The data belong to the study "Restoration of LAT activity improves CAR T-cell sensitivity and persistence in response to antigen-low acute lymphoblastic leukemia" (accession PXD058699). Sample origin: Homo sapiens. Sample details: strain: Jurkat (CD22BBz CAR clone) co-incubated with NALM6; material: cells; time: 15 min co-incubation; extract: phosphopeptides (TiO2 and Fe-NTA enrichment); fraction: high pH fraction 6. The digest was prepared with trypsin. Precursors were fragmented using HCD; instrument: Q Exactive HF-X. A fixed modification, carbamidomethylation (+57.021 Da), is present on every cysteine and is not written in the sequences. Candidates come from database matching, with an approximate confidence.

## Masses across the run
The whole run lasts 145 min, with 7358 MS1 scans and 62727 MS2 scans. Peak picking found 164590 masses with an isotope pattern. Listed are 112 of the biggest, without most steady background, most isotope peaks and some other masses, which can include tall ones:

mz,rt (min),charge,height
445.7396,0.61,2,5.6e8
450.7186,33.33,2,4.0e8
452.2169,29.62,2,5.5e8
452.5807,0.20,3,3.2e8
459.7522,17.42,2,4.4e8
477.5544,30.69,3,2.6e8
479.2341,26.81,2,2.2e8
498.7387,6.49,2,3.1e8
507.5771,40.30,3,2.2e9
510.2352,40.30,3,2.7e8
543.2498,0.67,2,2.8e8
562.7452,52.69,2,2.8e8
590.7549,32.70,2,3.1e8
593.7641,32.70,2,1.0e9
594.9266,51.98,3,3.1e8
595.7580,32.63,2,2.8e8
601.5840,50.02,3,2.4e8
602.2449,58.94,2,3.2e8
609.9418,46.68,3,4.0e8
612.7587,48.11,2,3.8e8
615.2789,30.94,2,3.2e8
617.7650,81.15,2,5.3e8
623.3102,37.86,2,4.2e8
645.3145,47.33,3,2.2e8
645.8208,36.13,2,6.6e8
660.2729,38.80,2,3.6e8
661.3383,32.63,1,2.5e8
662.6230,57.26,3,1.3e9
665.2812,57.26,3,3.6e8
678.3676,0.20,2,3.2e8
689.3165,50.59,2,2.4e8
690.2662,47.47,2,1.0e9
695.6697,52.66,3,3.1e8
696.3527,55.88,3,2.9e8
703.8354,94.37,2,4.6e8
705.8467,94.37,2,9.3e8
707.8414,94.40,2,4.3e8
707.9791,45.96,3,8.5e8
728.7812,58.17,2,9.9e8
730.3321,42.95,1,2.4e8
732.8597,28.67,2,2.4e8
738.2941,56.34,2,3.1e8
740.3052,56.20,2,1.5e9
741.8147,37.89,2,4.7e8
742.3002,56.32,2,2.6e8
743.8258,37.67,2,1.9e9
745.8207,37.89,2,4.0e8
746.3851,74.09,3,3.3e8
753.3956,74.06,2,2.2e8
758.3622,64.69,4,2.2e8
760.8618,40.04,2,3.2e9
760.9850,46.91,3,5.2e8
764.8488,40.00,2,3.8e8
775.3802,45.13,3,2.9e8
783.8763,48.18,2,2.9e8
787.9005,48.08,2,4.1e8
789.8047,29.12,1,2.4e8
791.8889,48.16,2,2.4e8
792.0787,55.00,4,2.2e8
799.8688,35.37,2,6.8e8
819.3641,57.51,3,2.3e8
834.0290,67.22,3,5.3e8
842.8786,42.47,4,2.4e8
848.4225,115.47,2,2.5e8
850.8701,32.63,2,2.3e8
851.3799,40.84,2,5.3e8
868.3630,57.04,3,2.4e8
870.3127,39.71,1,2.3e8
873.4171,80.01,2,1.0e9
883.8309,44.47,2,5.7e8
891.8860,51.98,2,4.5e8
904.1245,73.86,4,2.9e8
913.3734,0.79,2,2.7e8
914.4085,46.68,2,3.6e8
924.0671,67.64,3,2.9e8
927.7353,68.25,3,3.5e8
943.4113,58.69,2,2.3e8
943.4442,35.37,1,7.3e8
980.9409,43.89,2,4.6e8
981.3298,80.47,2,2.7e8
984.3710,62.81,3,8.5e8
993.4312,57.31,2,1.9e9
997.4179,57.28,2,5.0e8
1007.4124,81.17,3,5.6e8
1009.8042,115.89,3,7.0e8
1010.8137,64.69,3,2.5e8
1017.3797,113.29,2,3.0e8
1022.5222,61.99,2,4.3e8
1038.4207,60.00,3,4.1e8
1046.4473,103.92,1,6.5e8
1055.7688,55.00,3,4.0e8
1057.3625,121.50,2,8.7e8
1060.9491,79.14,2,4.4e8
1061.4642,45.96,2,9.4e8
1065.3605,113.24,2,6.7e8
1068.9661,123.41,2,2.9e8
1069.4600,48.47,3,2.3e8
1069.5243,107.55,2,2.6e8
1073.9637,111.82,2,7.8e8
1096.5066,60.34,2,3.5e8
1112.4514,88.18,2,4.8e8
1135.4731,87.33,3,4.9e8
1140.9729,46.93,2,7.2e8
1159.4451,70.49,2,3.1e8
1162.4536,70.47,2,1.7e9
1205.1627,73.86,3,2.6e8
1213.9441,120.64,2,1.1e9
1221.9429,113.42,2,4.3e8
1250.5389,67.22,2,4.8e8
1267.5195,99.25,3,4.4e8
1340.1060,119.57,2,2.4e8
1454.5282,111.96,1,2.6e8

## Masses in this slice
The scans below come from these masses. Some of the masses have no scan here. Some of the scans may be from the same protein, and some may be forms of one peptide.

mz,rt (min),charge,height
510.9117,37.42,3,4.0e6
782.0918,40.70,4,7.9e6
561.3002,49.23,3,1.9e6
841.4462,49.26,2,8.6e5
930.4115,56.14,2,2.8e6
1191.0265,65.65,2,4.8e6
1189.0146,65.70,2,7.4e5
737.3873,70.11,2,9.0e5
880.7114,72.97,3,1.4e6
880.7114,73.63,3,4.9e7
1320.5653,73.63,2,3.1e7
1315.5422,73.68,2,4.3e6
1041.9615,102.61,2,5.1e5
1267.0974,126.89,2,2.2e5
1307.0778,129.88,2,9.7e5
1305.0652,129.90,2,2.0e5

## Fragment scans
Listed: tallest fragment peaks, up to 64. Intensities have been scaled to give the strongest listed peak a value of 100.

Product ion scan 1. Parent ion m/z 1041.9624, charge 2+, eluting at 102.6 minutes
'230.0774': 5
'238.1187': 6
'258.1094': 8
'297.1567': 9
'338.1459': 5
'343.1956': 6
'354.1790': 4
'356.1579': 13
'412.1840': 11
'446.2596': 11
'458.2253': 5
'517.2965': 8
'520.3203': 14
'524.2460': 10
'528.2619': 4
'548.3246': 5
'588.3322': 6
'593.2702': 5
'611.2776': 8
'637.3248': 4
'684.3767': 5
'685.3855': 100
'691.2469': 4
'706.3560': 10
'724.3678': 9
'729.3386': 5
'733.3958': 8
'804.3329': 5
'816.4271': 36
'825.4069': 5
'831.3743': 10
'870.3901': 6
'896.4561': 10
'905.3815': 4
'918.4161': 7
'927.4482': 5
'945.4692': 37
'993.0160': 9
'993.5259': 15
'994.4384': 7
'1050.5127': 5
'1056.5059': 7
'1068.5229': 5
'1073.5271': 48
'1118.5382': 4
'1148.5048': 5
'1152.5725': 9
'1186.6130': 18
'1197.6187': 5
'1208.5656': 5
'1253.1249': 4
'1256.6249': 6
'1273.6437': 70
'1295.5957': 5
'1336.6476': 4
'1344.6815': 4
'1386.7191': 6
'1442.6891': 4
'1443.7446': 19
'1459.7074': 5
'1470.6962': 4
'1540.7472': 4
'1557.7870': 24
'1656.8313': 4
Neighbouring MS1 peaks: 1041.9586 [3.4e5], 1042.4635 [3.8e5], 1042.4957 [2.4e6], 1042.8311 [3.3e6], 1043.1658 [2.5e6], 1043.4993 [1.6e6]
Proposed sequence: DNPAQDFSTLYGSS[+79.9663]PLER[+6.0201]
Conf.: fair, 75%
Other possibilities: DNPAQDFSTLYGS[+79.9663]SPLER[+6.0201], speculative, 15%
The doubt is over which residue is modified.
Source protein: Mediator of RNA polymerase II transcription subunit 1 (MED1, Q15648)
Ions assigned for the leading candidate: 520.3203 (y4); 831.3743 (y7); 896.4561 (y8-H3PO4); 733.3958 (y7-H3PO4); 994.4384 (y8); 918.4161 (y16-H2O²⁺); 870.3901 (y15-NH3²⁺); 230.0774 (b2); 1295.5957 (y11); 1197.6187 (y11-H3PO4); 1459.7074 (y13-H3PO4); 1208.5656 (y10); 1344.6815 (y12-H3PO4); 1442.6891 (y12)

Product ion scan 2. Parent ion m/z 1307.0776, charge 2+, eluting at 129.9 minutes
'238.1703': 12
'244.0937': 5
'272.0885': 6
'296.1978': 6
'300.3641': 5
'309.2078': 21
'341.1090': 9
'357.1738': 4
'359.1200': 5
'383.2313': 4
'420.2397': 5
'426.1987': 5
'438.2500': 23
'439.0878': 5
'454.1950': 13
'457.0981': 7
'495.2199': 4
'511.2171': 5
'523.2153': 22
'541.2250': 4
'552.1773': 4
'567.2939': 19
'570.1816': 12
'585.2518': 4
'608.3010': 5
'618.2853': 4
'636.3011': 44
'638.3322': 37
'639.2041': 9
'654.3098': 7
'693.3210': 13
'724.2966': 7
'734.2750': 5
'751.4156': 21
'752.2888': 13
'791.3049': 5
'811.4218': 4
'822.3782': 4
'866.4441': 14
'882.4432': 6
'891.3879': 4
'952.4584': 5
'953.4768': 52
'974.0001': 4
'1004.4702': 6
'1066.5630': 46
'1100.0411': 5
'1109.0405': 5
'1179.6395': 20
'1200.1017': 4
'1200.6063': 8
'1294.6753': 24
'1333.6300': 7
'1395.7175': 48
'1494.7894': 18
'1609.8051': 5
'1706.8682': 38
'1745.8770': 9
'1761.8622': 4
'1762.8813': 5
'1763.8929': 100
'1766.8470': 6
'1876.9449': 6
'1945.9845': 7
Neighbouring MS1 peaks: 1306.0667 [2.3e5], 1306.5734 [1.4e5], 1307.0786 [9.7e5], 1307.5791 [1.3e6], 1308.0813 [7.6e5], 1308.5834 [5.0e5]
Proposed sequence: LS[+79.9663]SSDS[+79.9663]IGPDVTDILSDIAEEASK[+4.0251]
Conf.: tentative, 55%
Other possibilities: LSS[+79.9663]SDS[+79.9663]IGPDVTDILSDIAEEASK[+4.0251], speculative, 30%; LSSS[+79.9663]DS[+79.9663]IGPDVTDILSDIAEEASK[+4.0251], speculative, 10%
The doubt is over which residue is modified.
Source protein: Mediator of RNA polymerase II transcription subunit 1 (MED1, Q15648)
Ions assigned for the leading candidate: 1763.8929 (y17); 953.4768 (y9); 1395.7175 (y13); 1066.5630 (y10); 1706.8682 (y16); 638.3322 (y6); 1294.6753 (y12); 438.2500 (y4); 751.4156 (y7); 309.2078 (y3); 1179.6395 (y11); 567.2939 (y5); 1494.7894 (y14); 866.4441 (y8); 752.2888 (b7-H3PO4); 238.1703 (y2); 570.1816 (b5); 639.2041 (b6-H3PO4); 1745.8770 (y17-H2O); 457.0981 (int S[+79.9663]SSD); 1945.9845 (y19-H3PO4); 882.4432 (y17²⁺); 1609.8051 (y15); 420.2397 (y4-H2O); 357.1738 (b4-H3PO4); 552.1773 (b5-H2O)

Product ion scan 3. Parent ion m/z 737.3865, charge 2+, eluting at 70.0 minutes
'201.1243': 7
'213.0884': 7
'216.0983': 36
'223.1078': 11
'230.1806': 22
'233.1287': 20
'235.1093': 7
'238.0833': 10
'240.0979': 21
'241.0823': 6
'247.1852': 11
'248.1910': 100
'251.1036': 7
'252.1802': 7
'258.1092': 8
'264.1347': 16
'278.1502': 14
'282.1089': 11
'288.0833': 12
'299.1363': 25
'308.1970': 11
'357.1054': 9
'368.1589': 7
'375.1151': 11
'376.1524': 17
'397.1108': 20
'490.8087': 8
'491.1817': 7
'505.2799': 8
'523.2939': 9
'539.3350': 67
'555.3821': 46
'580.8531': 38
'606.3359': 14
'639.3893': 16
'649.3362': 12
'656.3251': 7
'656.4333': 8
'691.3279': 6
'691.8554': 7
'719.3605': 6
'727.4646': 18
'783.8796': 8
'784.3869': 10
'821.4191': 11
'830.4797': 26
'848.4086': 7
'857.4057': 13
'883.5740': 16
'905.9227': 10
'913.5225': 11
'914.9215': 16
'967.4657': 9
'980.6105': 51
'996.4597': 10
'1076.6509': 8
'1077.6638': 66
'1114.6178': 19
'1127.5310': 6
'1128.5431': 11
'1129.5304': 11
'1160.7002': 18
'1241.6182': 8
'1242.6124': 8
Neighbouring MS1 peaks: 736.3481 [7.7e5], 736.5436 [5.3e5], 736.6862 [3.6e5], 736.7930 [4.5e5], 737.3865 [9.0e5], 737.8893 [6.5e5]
Proposed sequence: SQT[+79.9663]PPGVATPPIPK[+4.0251]
Conf.: firm, 98%
Other possibilities: none found
Source protein: Mediator of RNA polymerase II transcription subunit 1 (MED1, Q15648)
Ions assigned: 248.1910 (y2); 539.3350 (y11²⁺); 1077.6638 (y11); 980.6105 (y10); 555.3821 (y5); 580.8531 (y12-H3PO4²⁺); 216.0983 (b2); 299.1363 (b3-H3PO4); 230.1806 (y2-H2O); 397.1108 (b3); 1160.7002 (y12-H3PO4); 727.4646 (y7); 649.3362 (b7-H3PO4); 821.4191 (b9-H3PO4); 308.1970 (int PPI); 656.4333 (y6); 490.8087 (y10²⁺)

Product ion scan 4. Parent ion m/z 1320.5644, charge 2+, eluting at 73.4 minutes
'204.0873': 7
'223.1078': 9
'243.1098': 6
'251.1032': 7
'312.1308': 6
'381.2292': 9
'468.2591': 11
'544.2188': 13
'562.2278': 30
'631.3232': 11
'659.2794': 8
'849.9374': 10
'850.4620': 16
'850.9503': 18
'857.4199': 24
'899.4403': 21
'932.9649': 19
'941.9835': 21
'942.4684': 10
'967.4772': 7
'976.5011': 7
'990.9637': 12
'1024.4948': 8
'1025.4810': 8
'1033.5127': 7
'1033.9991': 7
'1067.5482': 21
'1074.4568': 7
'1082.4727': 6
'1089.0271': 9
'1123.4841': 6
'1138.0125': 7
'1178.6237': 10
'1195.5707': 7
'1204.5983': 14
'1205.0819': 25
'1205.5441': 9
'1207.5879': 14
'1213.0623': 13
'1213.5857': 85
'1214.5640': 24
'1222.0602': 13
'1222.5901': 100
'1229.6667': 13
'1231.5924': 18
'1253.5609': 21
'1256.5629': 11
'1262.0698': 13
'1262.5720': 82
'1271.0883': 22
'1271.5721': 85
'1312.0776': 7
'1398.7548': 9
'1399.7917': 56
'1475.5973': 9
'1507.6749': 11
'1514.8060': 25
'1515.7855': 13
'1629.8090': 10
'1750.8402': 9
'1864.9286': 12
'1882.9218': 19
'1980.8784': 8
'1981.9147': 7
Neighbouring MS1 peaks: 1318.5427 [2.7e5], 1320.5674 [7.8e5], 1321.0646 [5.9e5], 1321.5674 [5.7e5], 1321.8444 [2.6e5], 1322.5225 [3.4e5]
Proposed sequence: SYQNS[+79.9663]PSS[+79.9663]DDGIR[+6.0201]PLPEYSTEK[+4.0251]
Conf.: fair, 80%
Other possibilities: SYQNS[+79.9663]PS[+79.9663]SDDGIR[+6.0201]PLPEYSTEK[+4.0251], speculative, 20%
The doubt is over which residue is modified.
Source protein: Mediator of RNA polymerase II transcription subunit 1 (MED1, Q15648)
Ions assigned for the leading candidate: 1271.5721 (precursor-H3PO4²⁺); 1399.7917 (y12); 562.2278 (b5-H3PO4); 1514.8060 (y13); 857.4199 (y7); 1067.5482 (y9); 941.9835 (y17-H3PO4²⁺); 1882.9218 (y17-H3PO4); 1229.6667 (y10); 990.9637 (y17²⁺); 631.3232 (y5); 468.2591 (y4); 1629.8090 (y14); 849.9374 (y15-H3PO4²⁺); 1475.5973 (b13-H3PO4); 223.1078 (a2); 381.2292 (y3); 1025.4810 (y18-H3PO4²⁺); 659.2794 (b6-H3PO4); 251.1032 (b2); 1074.4568 (y18²⁺)

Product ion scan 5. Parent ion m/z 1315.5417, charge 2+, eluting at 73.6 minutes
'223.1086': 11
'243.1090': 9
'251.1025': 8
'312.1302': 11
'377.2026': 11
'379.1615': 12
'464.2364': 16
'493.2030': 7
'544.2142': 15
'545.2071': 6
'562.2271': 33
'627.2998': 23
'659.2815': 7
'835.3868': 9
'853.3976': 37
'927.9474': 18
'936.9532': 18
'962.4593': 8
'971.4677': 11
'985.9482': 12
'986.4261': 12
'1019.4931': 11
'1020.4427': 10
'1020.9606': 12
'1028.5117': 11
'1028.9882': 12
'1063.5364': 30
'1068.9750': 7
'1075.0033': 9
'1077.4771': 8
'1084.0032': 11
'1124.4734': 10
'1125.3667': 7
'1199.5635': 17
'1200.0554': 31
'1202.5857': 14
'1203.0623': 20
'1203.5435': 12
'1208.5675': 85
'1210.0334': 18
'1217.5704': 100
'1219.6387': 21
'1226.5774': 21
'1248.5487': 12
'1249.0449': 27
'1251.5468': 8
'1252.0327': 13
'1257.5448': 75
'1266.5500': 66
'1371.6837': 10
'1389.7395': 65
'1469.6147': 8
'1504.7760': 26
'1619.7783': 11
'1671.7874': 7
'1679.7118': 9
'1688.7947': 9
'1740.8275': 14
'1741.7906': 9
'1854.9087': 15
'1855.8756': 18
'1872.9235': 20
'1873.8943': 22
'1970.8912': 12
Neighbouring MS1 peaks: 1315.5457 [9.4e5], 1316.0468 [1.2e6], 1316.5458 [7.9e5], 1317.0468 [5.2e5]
Proposed sequence: SYQNS[+79.9663]PSS[+79.9663]DDGIRPLPEYSTEK
Conf.: fair, 65%
Other possibilities: SYQNS[+79.9663]PS[+79.9663]SDDGIRPLPEYSTEK, speculative, 30%
The doubt is over which residue is modified.
Source protein: Mediator of RNA polymerase II transcription subunit 1 (MED1, Q15648)
Ions assigned for the leading candidate: 1266.5500 (precursor-H3PO4²⁺); 1389.7395 (y12); 853.3976 (y7); 562.2271 (b5-H3PO4); 1063.5364 (y9); 1504.7760 (y13); 627.2998 (y5); 1219.6387 (y10); 1872.9235 (y17-H3PO4); 936.9532 (y17-H3PO4²⁺); 464.2364 (y4); 1202.5857 (y10-NH3); 1970.8912 (y17); 379.1615 (b3); 985.9482 (y17²⁺); 377.2026 (y3); 1619.7783 (y14); 223.1086 (a2); 1020.4427 (y18-H3PO4²⁺); 243.1090 (int QN); 1688.7947 (y15-H3PO4); 835.3868 (y7-H2O); 1679.7118 (b15-H3PO4); 1077.4771 (y19-H3PO4²⁺); 251.1025 (b2); 659.2815 (b6-H3PO4); 493.2030 (b4)

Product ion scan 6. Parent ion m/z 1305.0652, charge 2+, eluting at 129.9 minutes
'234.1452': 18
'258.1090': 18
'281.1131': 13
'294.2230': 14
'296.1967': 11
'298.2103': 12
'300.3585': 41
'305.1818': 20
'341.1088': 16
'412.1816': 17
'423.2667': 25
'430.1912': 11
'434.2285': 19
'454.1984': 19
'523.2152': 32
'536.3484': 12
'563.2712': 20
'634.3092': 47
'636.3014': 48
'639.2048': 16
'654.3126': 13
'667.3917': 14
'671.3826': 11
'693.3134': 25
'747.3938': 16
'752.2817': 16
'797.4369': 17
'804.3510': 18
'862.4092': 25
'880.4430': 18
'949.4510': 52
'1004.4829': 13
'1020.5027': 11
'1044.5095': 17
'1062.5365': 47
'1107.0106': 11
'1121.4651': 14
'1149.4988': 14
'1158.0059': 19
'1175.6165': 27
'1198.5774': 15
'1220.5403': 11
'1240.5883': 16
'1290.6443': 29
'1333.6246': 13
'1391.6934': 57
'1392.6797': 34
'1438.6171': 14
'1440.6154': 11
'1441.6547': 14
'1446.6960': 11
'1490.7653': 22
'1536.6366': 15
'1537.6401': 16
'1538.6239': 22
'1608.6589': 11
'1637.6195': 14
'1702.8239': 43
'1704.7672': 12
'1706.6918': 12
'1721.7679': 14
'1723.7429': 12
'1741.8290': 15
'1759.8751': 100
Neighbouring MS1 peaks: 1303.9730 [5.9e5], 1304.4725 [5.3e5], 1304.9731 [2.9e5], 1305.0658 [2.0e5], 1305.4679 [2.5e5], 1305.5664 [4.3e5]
Proposed sequence: LS[+79.9663]SSDS[+79.9663]IGPDVTDILSDIAEEASK
Conf.: speculative, 25%
Other possibilities: LSSS[+79.9663]DS[+79.9663]IGPDVTDILSDIAEEASK, speculative, 20%; LS[+79.9663]SS[+79.9663]DSIGPDVTDILSDIAEEASK, speculative, 15%; LSS[+79.9663]SDS[+79.9663]IGPDVTDILSDIAEEASK, speculative, 15%
The doubt is over which residue is modified.
Source protein: Mediator of RNA polymerase II transcription subunit 1 (MED1, Q15648), if the peptide is right
Ions assigned for the leading candidate: 1759.8751 (y17); 1391.6934 (y13); 949.4510 (y9); 1062.5365 (y10); 634.3092 (y6); 1702.8239 (y16); 1290.6443 (y12); 1175.6165 (y11); 862.4092 (y8); 1490.7653 (y14); 305.1818 (y3); 563.2712 (y5); 434.2285 (y4); 880.4430 (y17²⁺); 234.1452 (y2); 1044.5095 (y10-H2O); 639.2048 (b6-H3PO4); 747.3938 (y7); 752.2817 (b7-H3PO4); 1741.8290 (y17-H2O)

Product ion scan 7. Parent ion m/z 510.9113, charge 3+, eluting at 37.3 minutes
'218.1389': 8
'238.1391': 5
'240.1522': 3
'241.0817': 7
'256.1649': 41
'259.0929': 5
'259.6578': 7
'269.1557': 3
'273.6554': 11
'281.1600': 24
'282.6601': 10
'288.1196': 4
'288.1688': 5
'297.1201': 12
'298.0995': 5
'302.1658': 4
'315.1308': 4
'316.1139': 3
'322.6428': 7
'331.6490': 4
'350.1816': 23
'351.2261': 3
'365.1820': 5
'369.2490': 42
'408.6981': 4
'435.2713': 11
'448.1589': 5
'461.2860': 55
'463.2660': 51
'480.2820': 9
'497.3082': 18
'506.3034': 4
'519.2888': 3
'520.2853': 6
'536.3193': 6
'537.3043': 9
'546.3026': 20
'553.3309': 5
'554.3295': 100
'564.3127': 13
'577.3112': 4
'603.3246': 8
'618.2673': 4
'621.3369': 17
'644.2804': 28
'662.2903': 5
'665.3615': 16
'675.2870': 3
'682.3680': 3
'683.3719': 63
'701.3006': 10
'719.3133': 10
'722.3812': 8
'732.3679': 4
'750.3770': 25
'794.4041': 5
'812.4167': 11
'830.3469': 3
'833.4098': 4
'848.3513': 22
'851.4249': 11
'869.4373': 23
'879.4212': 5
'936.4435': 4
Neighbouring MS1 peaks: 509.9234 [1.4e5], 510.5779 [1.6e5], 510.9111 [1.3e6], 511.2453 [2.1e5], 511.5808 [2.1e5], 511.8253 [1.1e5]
Proposed sequence: unassigned

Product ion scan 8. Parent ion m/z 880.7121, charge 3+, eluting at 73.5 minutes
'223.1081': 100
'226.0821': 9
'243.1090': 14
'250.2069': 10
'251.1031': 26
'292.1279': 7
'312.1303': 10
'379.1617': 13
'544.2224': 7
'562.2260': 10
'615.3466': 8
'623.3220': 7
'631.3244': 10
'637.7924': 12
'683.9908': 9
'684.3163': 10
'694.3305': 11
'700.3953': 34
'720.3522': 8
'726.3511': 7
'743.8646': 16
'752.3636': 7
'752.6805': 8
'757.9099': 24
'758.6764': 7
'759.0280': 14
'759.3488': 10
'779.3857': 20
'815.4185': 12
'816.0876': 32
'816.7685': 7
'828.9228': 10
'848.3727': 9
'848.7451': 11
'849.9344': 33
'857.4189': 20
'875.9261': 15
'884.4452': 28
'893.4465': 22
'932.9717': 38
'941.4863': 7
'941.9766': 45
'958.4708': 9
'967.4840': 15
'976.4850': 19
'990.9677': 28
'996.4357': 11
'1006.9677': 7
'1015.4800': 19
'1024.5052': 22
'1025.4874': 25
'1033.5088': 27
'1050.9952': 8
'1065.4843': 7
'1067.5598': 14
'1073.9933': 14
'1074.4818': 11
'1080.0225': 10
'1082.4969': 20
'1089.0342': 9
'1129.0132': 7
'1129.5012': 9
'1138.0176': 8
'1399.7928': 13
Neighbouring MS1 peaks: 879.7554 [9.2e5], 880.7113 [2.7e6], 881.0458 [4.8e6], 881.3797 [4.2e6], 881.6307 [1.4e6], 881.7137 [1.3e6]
Proposed sequence: SYQNS[+79.9663]PSS[+79.9663]DDGIR[+6.0201]PLPEYSTEK[+4.0251]
Conf.: good, 95%
Other possibilities: SYQNS[+79.9663]PS[+79.9663]SDDGIR[+6.0201]PLPEYSTEK[+4.0251], speculative, 5%
The doubt is over which residue is modified.
Source protein: Mediator of RNA polymerase II transcription subunit 1 (MED1, Q15648)
Ions assigned for the leading candidate: 223.1081 (a2); 941.9766 (y17-H3PO4²⁺); 700.3953 (y12²⁺); 849.9344 (y15-H3PO4²⁺); 990.9677 (y17²⁺); 251.1031 (b2); 1025.4874 (y18-H3PO4²⁺); 757.9099 (y13²⁺); 893.4465 (y16-H3PO4²⁺); 1082.4969 (y19-H3PO4²⁺); 857.4189 (y7); 243.1090 (int QN); 1067.5598 (y9); 379.1617 (b3); 1399.7928 (y12); 815.4185 (y14²⁺); 562.2260 (b5-H3PO4); 631.3244 (y5); 615.3466 (y10²⁺); 292.1279 (int YQ)

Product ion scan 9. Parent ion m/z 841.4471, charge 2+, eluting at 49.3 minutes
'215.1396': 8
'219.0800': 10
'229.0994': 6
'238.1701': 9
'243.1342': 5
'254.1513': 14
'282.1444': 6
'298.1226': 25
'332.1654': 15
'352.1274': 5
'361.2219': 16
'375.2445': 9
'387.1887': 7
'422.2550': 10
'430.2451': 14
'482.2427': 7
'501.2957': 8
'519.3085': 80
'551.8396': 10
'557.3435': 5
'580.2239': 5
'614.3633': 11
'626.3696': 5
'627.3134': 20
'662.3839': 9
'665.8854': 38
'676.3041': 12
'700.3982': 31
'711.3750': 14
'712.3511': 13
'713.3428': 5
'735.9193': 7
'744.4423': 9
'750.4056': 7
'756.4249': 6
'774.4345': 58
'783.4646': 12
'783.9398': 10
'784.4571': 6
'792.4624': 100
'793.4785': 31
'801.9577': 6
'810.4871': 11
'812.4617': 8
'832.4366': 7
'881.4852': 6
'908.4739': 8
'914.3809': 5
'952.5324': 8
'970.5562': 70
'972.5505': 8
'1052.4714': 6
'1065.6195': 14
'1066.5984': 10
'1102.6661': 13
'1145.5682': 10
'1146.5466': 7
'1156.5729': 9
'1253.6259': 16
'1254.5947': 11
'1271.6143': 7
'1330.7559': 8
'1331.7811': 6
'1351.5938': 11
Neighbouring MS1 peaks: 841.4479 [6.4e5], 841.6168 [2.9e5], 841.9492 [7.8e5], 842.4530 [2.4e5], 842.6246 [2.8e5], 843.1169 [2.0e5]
Proposed sequence: LAS[+79.9663]PMK[+4.0251]PVPGTPPSSK[+4.0251]
Conf.: firm, 99%
Other possibilities: none found
Source protein: Mediator of RNA polymerase II transcription subunit 1 (MED1, Q15648)
Ions assigned: 792.4624 (precursor-H3PO4²⁺); 519.3085 (y5); 970.5562 (y10); 774.4345 (y8); 665.8854 (y13²⁺); 700.3982 (y14-H3PO4²⁺); 361.2219 (int PMK[+4.0251]); 1065.6195 (b11-H3PO4); 254.1513 (b3-H3PO4); 712.3511 (b6); 1102.6661 (y11); 614.3633 (b6-H3PO4); 810.4871 (b8-H3PO4); 551.8396 (y11²⁺); 1145.5682 (b11-H2O); 422.2550 (y4); 238.1701 (y2); 952.5324 (y10-H2O); 501.2957 (y5-H2O); 1330.7559 (y13); 908.4739 (b8); 735.9193 (y15-H3PO4²⁺); 482.2427 (b5-H3PO4); 832.4366 (precursor-H2O²⁺); 1146.5466 (b11-NH3); 756.4249 (y8-H2O); 229.0994 (int PM); 282.1444 (int PPS); 352.1274 (b3); 557.3435 (int PMK[+4.0251]PV); 580.2239 (b5)

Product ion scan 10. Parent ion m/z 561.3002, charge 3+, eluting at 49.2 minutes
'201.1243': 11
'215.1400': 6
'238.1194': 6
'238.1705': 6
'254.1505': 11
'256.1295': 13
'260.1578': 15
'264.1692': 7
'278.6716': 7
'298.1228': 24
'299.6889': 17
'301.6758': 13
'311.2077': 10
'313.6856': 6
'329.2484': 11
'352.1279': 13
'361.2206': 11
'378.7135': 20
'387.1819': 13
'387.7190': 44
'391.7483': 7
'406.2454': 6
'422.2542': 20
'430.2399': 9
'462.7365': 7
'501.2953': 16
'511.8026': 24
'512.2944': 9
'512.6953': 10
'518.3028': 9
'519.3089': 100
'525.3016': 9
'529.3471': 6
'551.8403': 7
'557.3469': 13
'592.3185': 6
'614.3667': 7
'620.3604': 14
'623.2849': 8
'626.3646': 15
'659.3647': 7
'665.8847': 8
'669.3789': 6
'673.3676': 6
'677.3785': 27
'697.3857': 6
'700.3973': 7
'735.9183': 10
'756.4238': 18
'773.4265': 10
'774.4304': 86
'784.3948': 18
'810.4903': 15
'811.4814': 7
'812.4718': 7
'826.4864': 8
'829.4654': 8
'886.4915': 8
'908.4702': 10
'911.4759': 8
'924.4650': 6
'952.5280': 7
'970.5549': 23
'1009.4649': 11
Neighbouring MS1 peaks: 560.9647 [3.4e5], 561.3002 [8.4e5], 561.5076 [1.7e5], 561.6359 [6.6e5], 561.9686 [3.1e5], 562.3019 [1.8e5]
Same neutral mass as scan 9, at another charge and at about the same time. The peaks in common include scan 9's b8, y2, y4, y5, y8, y10, y11²⁺ and y13²⁺.
Proposed sequence: LAS[+79.9663]PMK[+4.0251]PVPGTPPSSK[+4.0251]
Conf.: firm, 99%
Other possibilities: none found
Source protein: Mediator of RNA polymerase II transcription subunit 1 (MED1, Q15648)
Ions assigned: 519.3089 (y5); 774.4304 (y8); 387.7190 (y8²⁺); 677.3785 (y7); 970.5549 (y10); 378.7135 (y8-H2O²⁺); 422.2542 (y4); 756.4238 (y8-H2O); 501.2953 (y5-H2O); 810.4903 (b8-H3PO4); 260.1578 (y5²⁺); 620.3604 (y6); 256.1295 (int PGT); 301.6758 (y6-H2O²⁺); 557.3469 (int PMK[+4.0251]PV); 352.1279 (b3); 361.2206 (int PMK[+4.0251]); 254.1505 (b3-H3PO4); 329.2484 (int K[+4.0251]PV); 908.4702 (b8); 735.9183 (y15-H3PO4²⁺); 665.8847 (y13²⁺); 700.3973 (y14-H3PO4²⁺); 614.3667 (b6-H3PO4); 551.8403 (y11²⁺); 659.3647 (y7-H2O); 264.1692 (int MK[+4.0251]); 238.1705 (y2); 238.1194 (int PGT-H2O)

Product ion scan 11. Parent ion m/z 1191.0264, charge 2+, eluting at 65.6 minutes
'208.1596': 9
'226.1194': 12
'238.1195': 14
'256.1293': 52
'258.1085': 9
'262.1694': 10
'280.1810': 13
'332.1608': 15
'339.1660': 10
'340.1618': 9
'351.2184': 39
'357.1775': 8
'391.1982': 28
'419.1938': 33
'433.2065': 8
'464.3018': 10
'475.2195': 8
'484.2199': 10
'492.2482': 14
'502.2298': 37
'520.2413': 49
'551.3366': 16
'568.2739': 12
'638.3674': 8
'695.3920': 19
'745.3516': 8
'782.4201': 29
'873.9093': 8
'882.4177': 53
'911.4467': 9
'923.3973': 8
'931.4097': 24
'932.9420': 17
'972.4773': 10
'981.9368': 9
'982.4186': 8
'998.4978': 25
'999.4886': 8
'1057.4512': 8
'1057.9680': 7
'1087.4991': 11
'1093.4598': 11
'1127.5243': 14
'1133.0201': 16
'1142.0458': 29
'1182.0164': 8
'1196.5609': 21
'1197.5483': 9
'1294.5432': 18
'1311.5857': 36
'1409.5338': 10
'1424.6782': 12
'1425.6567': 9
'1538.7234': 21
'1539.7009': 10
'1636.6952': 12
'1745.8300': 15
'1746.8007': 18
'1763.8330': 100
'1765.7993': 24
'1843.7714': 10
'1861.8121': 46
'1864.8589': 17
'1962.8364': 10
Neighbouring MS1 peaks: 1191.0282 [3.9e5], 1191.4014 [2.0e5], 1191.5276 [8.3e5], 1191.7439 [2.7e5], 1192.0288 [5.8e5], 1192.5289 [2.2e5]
Proposed sequence: SPAYTPQNLDS[+79.9663]ESESGSSIAEK[+4.0251]
Conf.: firm, 98%
Other possibilities: none found
Source protein: Mediator of RNA polymerase II transcription subunit 1 (MED1, Q15648)
Ions assigned: 1763.8330 (y17-H3PO4); 882.4177 (y17-H3PO4²⁺); 256.1293 (b3); 520.2413 (b5); 1861.8121 (y17); 351.2184 (y3); 502.2298 (b5-H2O); 1311.5857 (y13-H3PO4); 419.1938 (b4); 1142.0458 (precursor-H3PO4²⁺); 782.4201 (y8); 391.1982 (a4); 998.4978 (y10); 931.4097 (y17²⁺); 1538.7234 (y15-H3PO4); 1196.5609 (y12-H3PO4); 695.3920 (y7); 1294.5432 (y12); 1864.8589 (y18-H3PO4); 932.9420 (y18-H3PO4²⁺); 551.3366 (y5); 332.1608 (int PAY); 1127.5243 (y11); 238.1195 (b3-H2O); 492.2482 (a5); 280.1810 (y2); 1424.6782 (y14-H3PO4); 226.1194 (int PQ); 568.2739 (int PQNLD); 1636.6952 (y15); 1087.4991 (b10); 972.4773 (b9); 262.1694 (y2-H2O); 1843.7714 (y17-H2O); 464.3018 (y4); 1962.8364 (y18); 340.1618 (int PQN); 981.9368 (y18²⁺); 911.4467 (y9); 638.3674 (y6); 433.2065 (int PAYT); 1182.0164 (precursor-H2O²⁺); 745.3516 (b7)

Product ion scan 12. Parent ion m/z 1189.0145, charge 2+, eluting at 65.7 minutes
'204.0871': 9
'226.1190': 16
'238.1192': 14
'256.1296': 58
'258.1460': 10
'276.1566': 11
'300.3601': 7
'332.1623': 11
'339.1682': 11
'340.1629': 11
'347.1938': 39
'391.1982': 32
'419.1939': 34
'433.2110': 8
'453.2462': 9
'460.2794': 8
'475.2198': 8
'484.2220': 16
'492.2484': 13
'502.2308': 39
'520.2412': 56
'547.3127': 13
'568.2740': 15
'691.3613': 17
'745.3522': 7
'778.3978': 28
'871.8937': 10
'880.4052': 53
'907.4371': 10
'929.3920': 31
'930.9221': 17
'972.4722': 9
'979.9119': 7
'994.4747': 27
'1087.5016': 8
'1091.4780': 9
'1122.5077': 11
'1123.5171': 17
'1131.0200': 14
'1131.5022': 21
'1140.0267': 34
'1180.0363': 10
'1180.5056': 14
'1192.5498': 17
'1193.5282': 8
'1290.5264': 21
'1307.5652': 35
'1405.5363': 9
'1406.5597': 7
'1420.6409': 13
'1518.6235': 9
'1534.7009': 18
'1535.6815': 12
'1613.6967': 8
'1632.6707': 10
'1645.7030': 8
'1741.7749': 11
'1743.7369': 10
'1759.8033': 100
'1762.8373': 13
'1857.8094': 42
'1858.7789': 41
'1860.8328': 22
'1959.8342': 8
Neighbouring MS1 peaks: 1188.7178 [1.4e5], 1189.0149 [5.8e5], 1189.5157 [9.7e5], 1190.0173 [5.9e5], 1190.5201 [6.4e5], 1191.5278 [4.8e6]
Relative to scan 11, the neutral mass is about 4.02 Da lighter. The peaks in common include that scan's b3, b4, b5, b7, b9 and b10. Moved by the same mass: that scan's y2 to 276.1566, y3 to 347.1938, y4 to 460.2794, y5 to 547.3127, y7 to 691.3613.
Proposed sequence: SPAYTPQNLDS[+79.9663]ESESGSSIAEK
Conf.: firm, 98%
Other possibilities: none found
Source protein: Mediator of RNA polymerase II transcription subunit 1 (MED1, Q15648)
Ions assigned: 1759.8033 (y17-H3PO4); 256.1296 (b3); 520.2412 (b5); 880.4052 (y17-H3PO4²⁺); 347.1938 (y3); 502.2308 (b5-H2O); 1307.5652 (y13-H3PO4); 419.1939 (b4); 1140.0267 (precursor-H3PO4²⁺); 391.1982 (a4); 929.3920 (y17²⁺); 778.3978 (y8); 994.4747 (y10); 1860.8328 (y18-H3PO4); 1290.5264 (y12); 1534.7009 (y15-H3PO4); 1123.5171 (y11); 1192.5498 (y12-H3PO4); 691.3613 (y7); 930.9221 (y18-H3PO4²⁺); 226.1190 (int PQ); 568.2740 (int PQNLD); 1180.5056 (precursor-NH3²⁺); 238.1192 (b3-H2O); 492.2484 (a5); 547.3127 (y5); 1420.6409 (y14-H3PO4); 340.1629 (int PQN); 332.1623 (int PAY); 276.1566 (y2); 907.4371 (y9); 1632.6707 (y15); 258.1460 (y2-H2O); 972.4722 (b9); 1518.6235 (y14); 1405.5363 (y13); 453.2462 (int PQNL); 433.2110 (int PAYT); 460.2794 (y4); 1645.7030 (b16-H3PO4); 1087.5016 (b10); 745.3522 (b7); 979.9119 (y18²⁺)

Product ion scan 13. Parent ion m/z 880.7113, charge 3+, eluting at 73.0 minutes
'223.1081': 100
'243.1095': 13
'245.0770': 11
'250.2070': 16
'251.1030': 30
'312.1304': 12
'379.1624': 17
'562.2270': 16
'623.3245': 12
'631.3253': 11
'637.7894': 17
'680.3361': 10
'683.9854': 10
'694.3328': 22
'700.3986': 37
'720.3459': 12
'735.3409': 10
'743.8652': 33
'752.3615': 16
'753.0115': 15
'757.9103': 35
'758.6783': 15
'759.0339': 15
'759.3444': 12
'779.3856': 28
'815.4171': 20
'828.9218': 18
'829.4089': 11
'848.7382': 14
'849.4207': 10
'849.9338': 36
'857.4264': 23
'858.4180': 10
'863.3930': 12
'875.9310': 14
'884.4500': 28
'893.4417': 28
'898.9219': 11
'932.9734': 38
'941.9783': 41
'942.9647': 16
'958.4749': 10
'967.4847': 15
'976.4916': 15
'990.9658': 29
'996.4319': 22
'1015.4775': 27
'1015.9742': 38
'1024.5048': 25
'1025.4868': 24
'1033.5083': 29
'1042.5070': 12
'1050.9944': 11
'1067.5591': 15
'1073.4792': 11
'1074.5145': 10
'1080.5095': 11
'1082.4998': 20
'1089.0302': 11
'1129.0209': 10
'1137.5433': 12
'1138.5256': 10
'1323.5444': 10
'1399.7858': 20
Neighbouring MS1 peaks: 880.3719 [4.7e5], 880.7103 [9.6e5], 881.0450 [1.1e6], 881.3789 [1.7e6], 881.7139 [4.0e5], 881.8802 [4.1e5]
Same precursor as scan 8 and at about the same time. The peaks in common include that scan's y5, y7, y9, y12, y12²⁺, y13²⁺, y14²⁺ and y17²⁺.
Proposed sequence: SYQNS[+79.9663]PSS[+79.9663]DDGIR[+6.0201]PLPEYSTEK[+4.0251]
Conf.: firm, 98%
Other possibilities: none found
Source protein: Mediator of RNA polymerase II transcription subunit 1 (MED1, Q15648)
Ions assigned: 223.1081 (a2); 941.9783 (y17-H3PO4²⁺); 700.3986 (y12²⁺); 849.9338 (y15-H3PO4²⁺); 757.9103 (y13²⁺); 251.1030 (b2); 990.9658 (y17²⁺); 857.4264 (y7); 1082.4998 (y19-H3PO4²⁺); 1399.7858 (y12); 815.4171 (y14²⁺); 379.1624 (b3); 562.2270 (b5-H3PO4); 1067.5591 (y9); 243.1095 (int QN); 898.9219 (y15²⁺); 631.3253 (y5)

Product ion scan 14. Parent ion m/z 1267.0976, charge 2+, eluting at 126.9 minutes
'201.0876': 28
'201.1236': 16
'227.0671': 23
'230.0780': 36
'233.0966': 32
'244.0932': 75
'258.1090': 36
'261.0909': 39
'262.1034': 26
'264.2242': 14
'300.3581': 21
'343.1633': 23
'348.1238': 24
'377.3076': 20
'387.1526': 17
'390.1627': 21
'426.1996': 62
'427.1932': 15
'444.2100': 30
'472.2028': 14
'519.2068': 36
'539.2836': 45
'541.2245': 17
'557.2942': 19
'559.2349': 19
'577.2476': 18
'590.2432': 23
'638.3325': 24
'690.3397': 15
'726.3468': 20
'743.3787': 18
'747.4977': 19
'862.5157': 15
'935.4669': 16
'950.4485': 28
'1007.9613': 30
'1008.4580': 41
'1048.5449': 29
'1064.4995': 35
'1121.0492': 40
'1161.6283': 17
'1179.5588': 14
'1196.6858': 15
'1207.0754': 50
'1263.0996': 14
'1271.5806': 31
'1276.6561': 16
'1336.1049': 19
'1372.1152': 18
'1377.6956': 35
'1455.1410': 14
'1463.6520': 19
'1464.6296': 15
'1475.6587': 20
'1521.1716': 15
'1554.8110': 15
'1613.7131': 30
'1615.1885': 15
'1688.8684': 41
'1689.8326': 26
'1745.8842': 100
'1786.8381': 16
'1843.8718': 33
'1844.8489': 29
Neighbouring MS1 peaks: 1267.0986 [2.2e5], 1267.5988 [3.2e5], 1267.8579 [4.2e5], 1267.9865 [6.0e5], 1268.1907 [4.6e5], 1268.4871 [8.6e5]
Proposed sequence: LSSSDSIGPDVTDILS[+79.9663]DIAEEASK[+4.0251]
Conf.: fair, 65%
Other possibilities: LSSSDSIGPDVTDILSDIAEEAS[+79.9663]K[+4.0251], speculative, 20%
The doubt is over which residue is modified.
Source protein: Mediator of RNA polymerase II transcription subunit 1 (MED1, Q15648)
Ions assigned for the leading candidate: 1745.8842 (y17-H3PO4); 244.0932 (int SSS-H2O); 1688.8684 (y16-H3PO4); 1377.6956 (y13-H3PO4); 1843.8718 (y17); 1048.5449 (y10-H3PO4); 262.1034 (int SSS); 638.3325 (y6); 1475.6587 (y13); 559.2349 (b6-H2O); 577.2476 (b6); 1161.6283 (y11-H3PO4); 1786.8381 (y16); 201.1236 (b2); 935.4669 (y9-H3PO4); 1276.6561 (y12-H3PO4); 690.3397 (b7); 472.2028 (b5-H2O)

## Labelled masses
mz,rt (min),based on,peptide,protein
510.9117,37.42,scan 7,not assigned,-
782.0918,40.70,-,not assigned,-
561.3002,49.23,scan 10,LAS[+79.9663]PMK[+4.0251]PVPGTPPSSK[+4.0251],MED1
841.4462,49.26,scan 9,LAS[+79.9663]PMK[+4.0251]PVPGTPPSSK[+4.0251],MED1
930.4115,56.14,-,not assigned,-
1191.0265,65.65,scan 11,SPAYTPQNLDS[+79.9663]ESESGSSIAEK[+4.0251],MED1
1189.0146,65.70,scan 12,SPAYTPQNLDS[+79.9663]ESESGSSIAEK,MED1
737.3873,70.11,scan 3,SQT[+79.9663]PPGVATPPIPK[+4.0251],MED1
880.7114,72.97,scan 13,SYQNS[+79.9663]PSS[+79.9663]DDGIR[+6.0201]PLPEYSTEK[+4.0251],MED1
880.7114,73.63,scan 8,SYQNS[+79.9663]PSS[+79.9663]DDGIR[+6.0201]PLPEYSTEK[+4.0251] (site uncertain),MED1
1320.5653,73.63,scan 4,SYQNS[+79.9663]PSS[+79.9663]DDGIR[+6.0201]PLPEYSTEK[+4.0251] (site uncertain),MED1
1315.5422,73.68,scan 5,SYQNS[+79.9663]PSS[+79.9663]DDGIRPLPEYSTEK (site uncertain),MED1
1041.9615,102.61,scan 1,DNPAQDFSTLYGSS[+79.9663]PLER[+6.0201] (site uncertain),MED1
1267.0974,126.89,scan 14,LSSSDSIGPDVTDILS[+79.9663]DIAEEASK[+4.0251] (site uncertain),MED1
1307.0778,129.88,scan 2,LS[+79.9663]SSDS[+79.9663]IGPDVTDILSDIAEEASK[+4.0251] (site uncertain),MED1
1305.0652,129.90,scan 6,LS[+79.9663]SSDS[+79.9663]IGPDVTDILSDIAEEASK (only a guess),"MED1, if the peptide is right"

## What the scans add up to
- Scans 1, 2, 3, 4, 5, 8, 9, 10, 11, 12, 13 and 14: 6 peptides of Mediator of RNA polymerase II transcription subunit 1 (MED1, Q15648). These scans cover residues 651-668, 769-792, 1049-1062, 1205-1220 and 1453-1496 of its 1581 residues. Scan 6 may belong here too.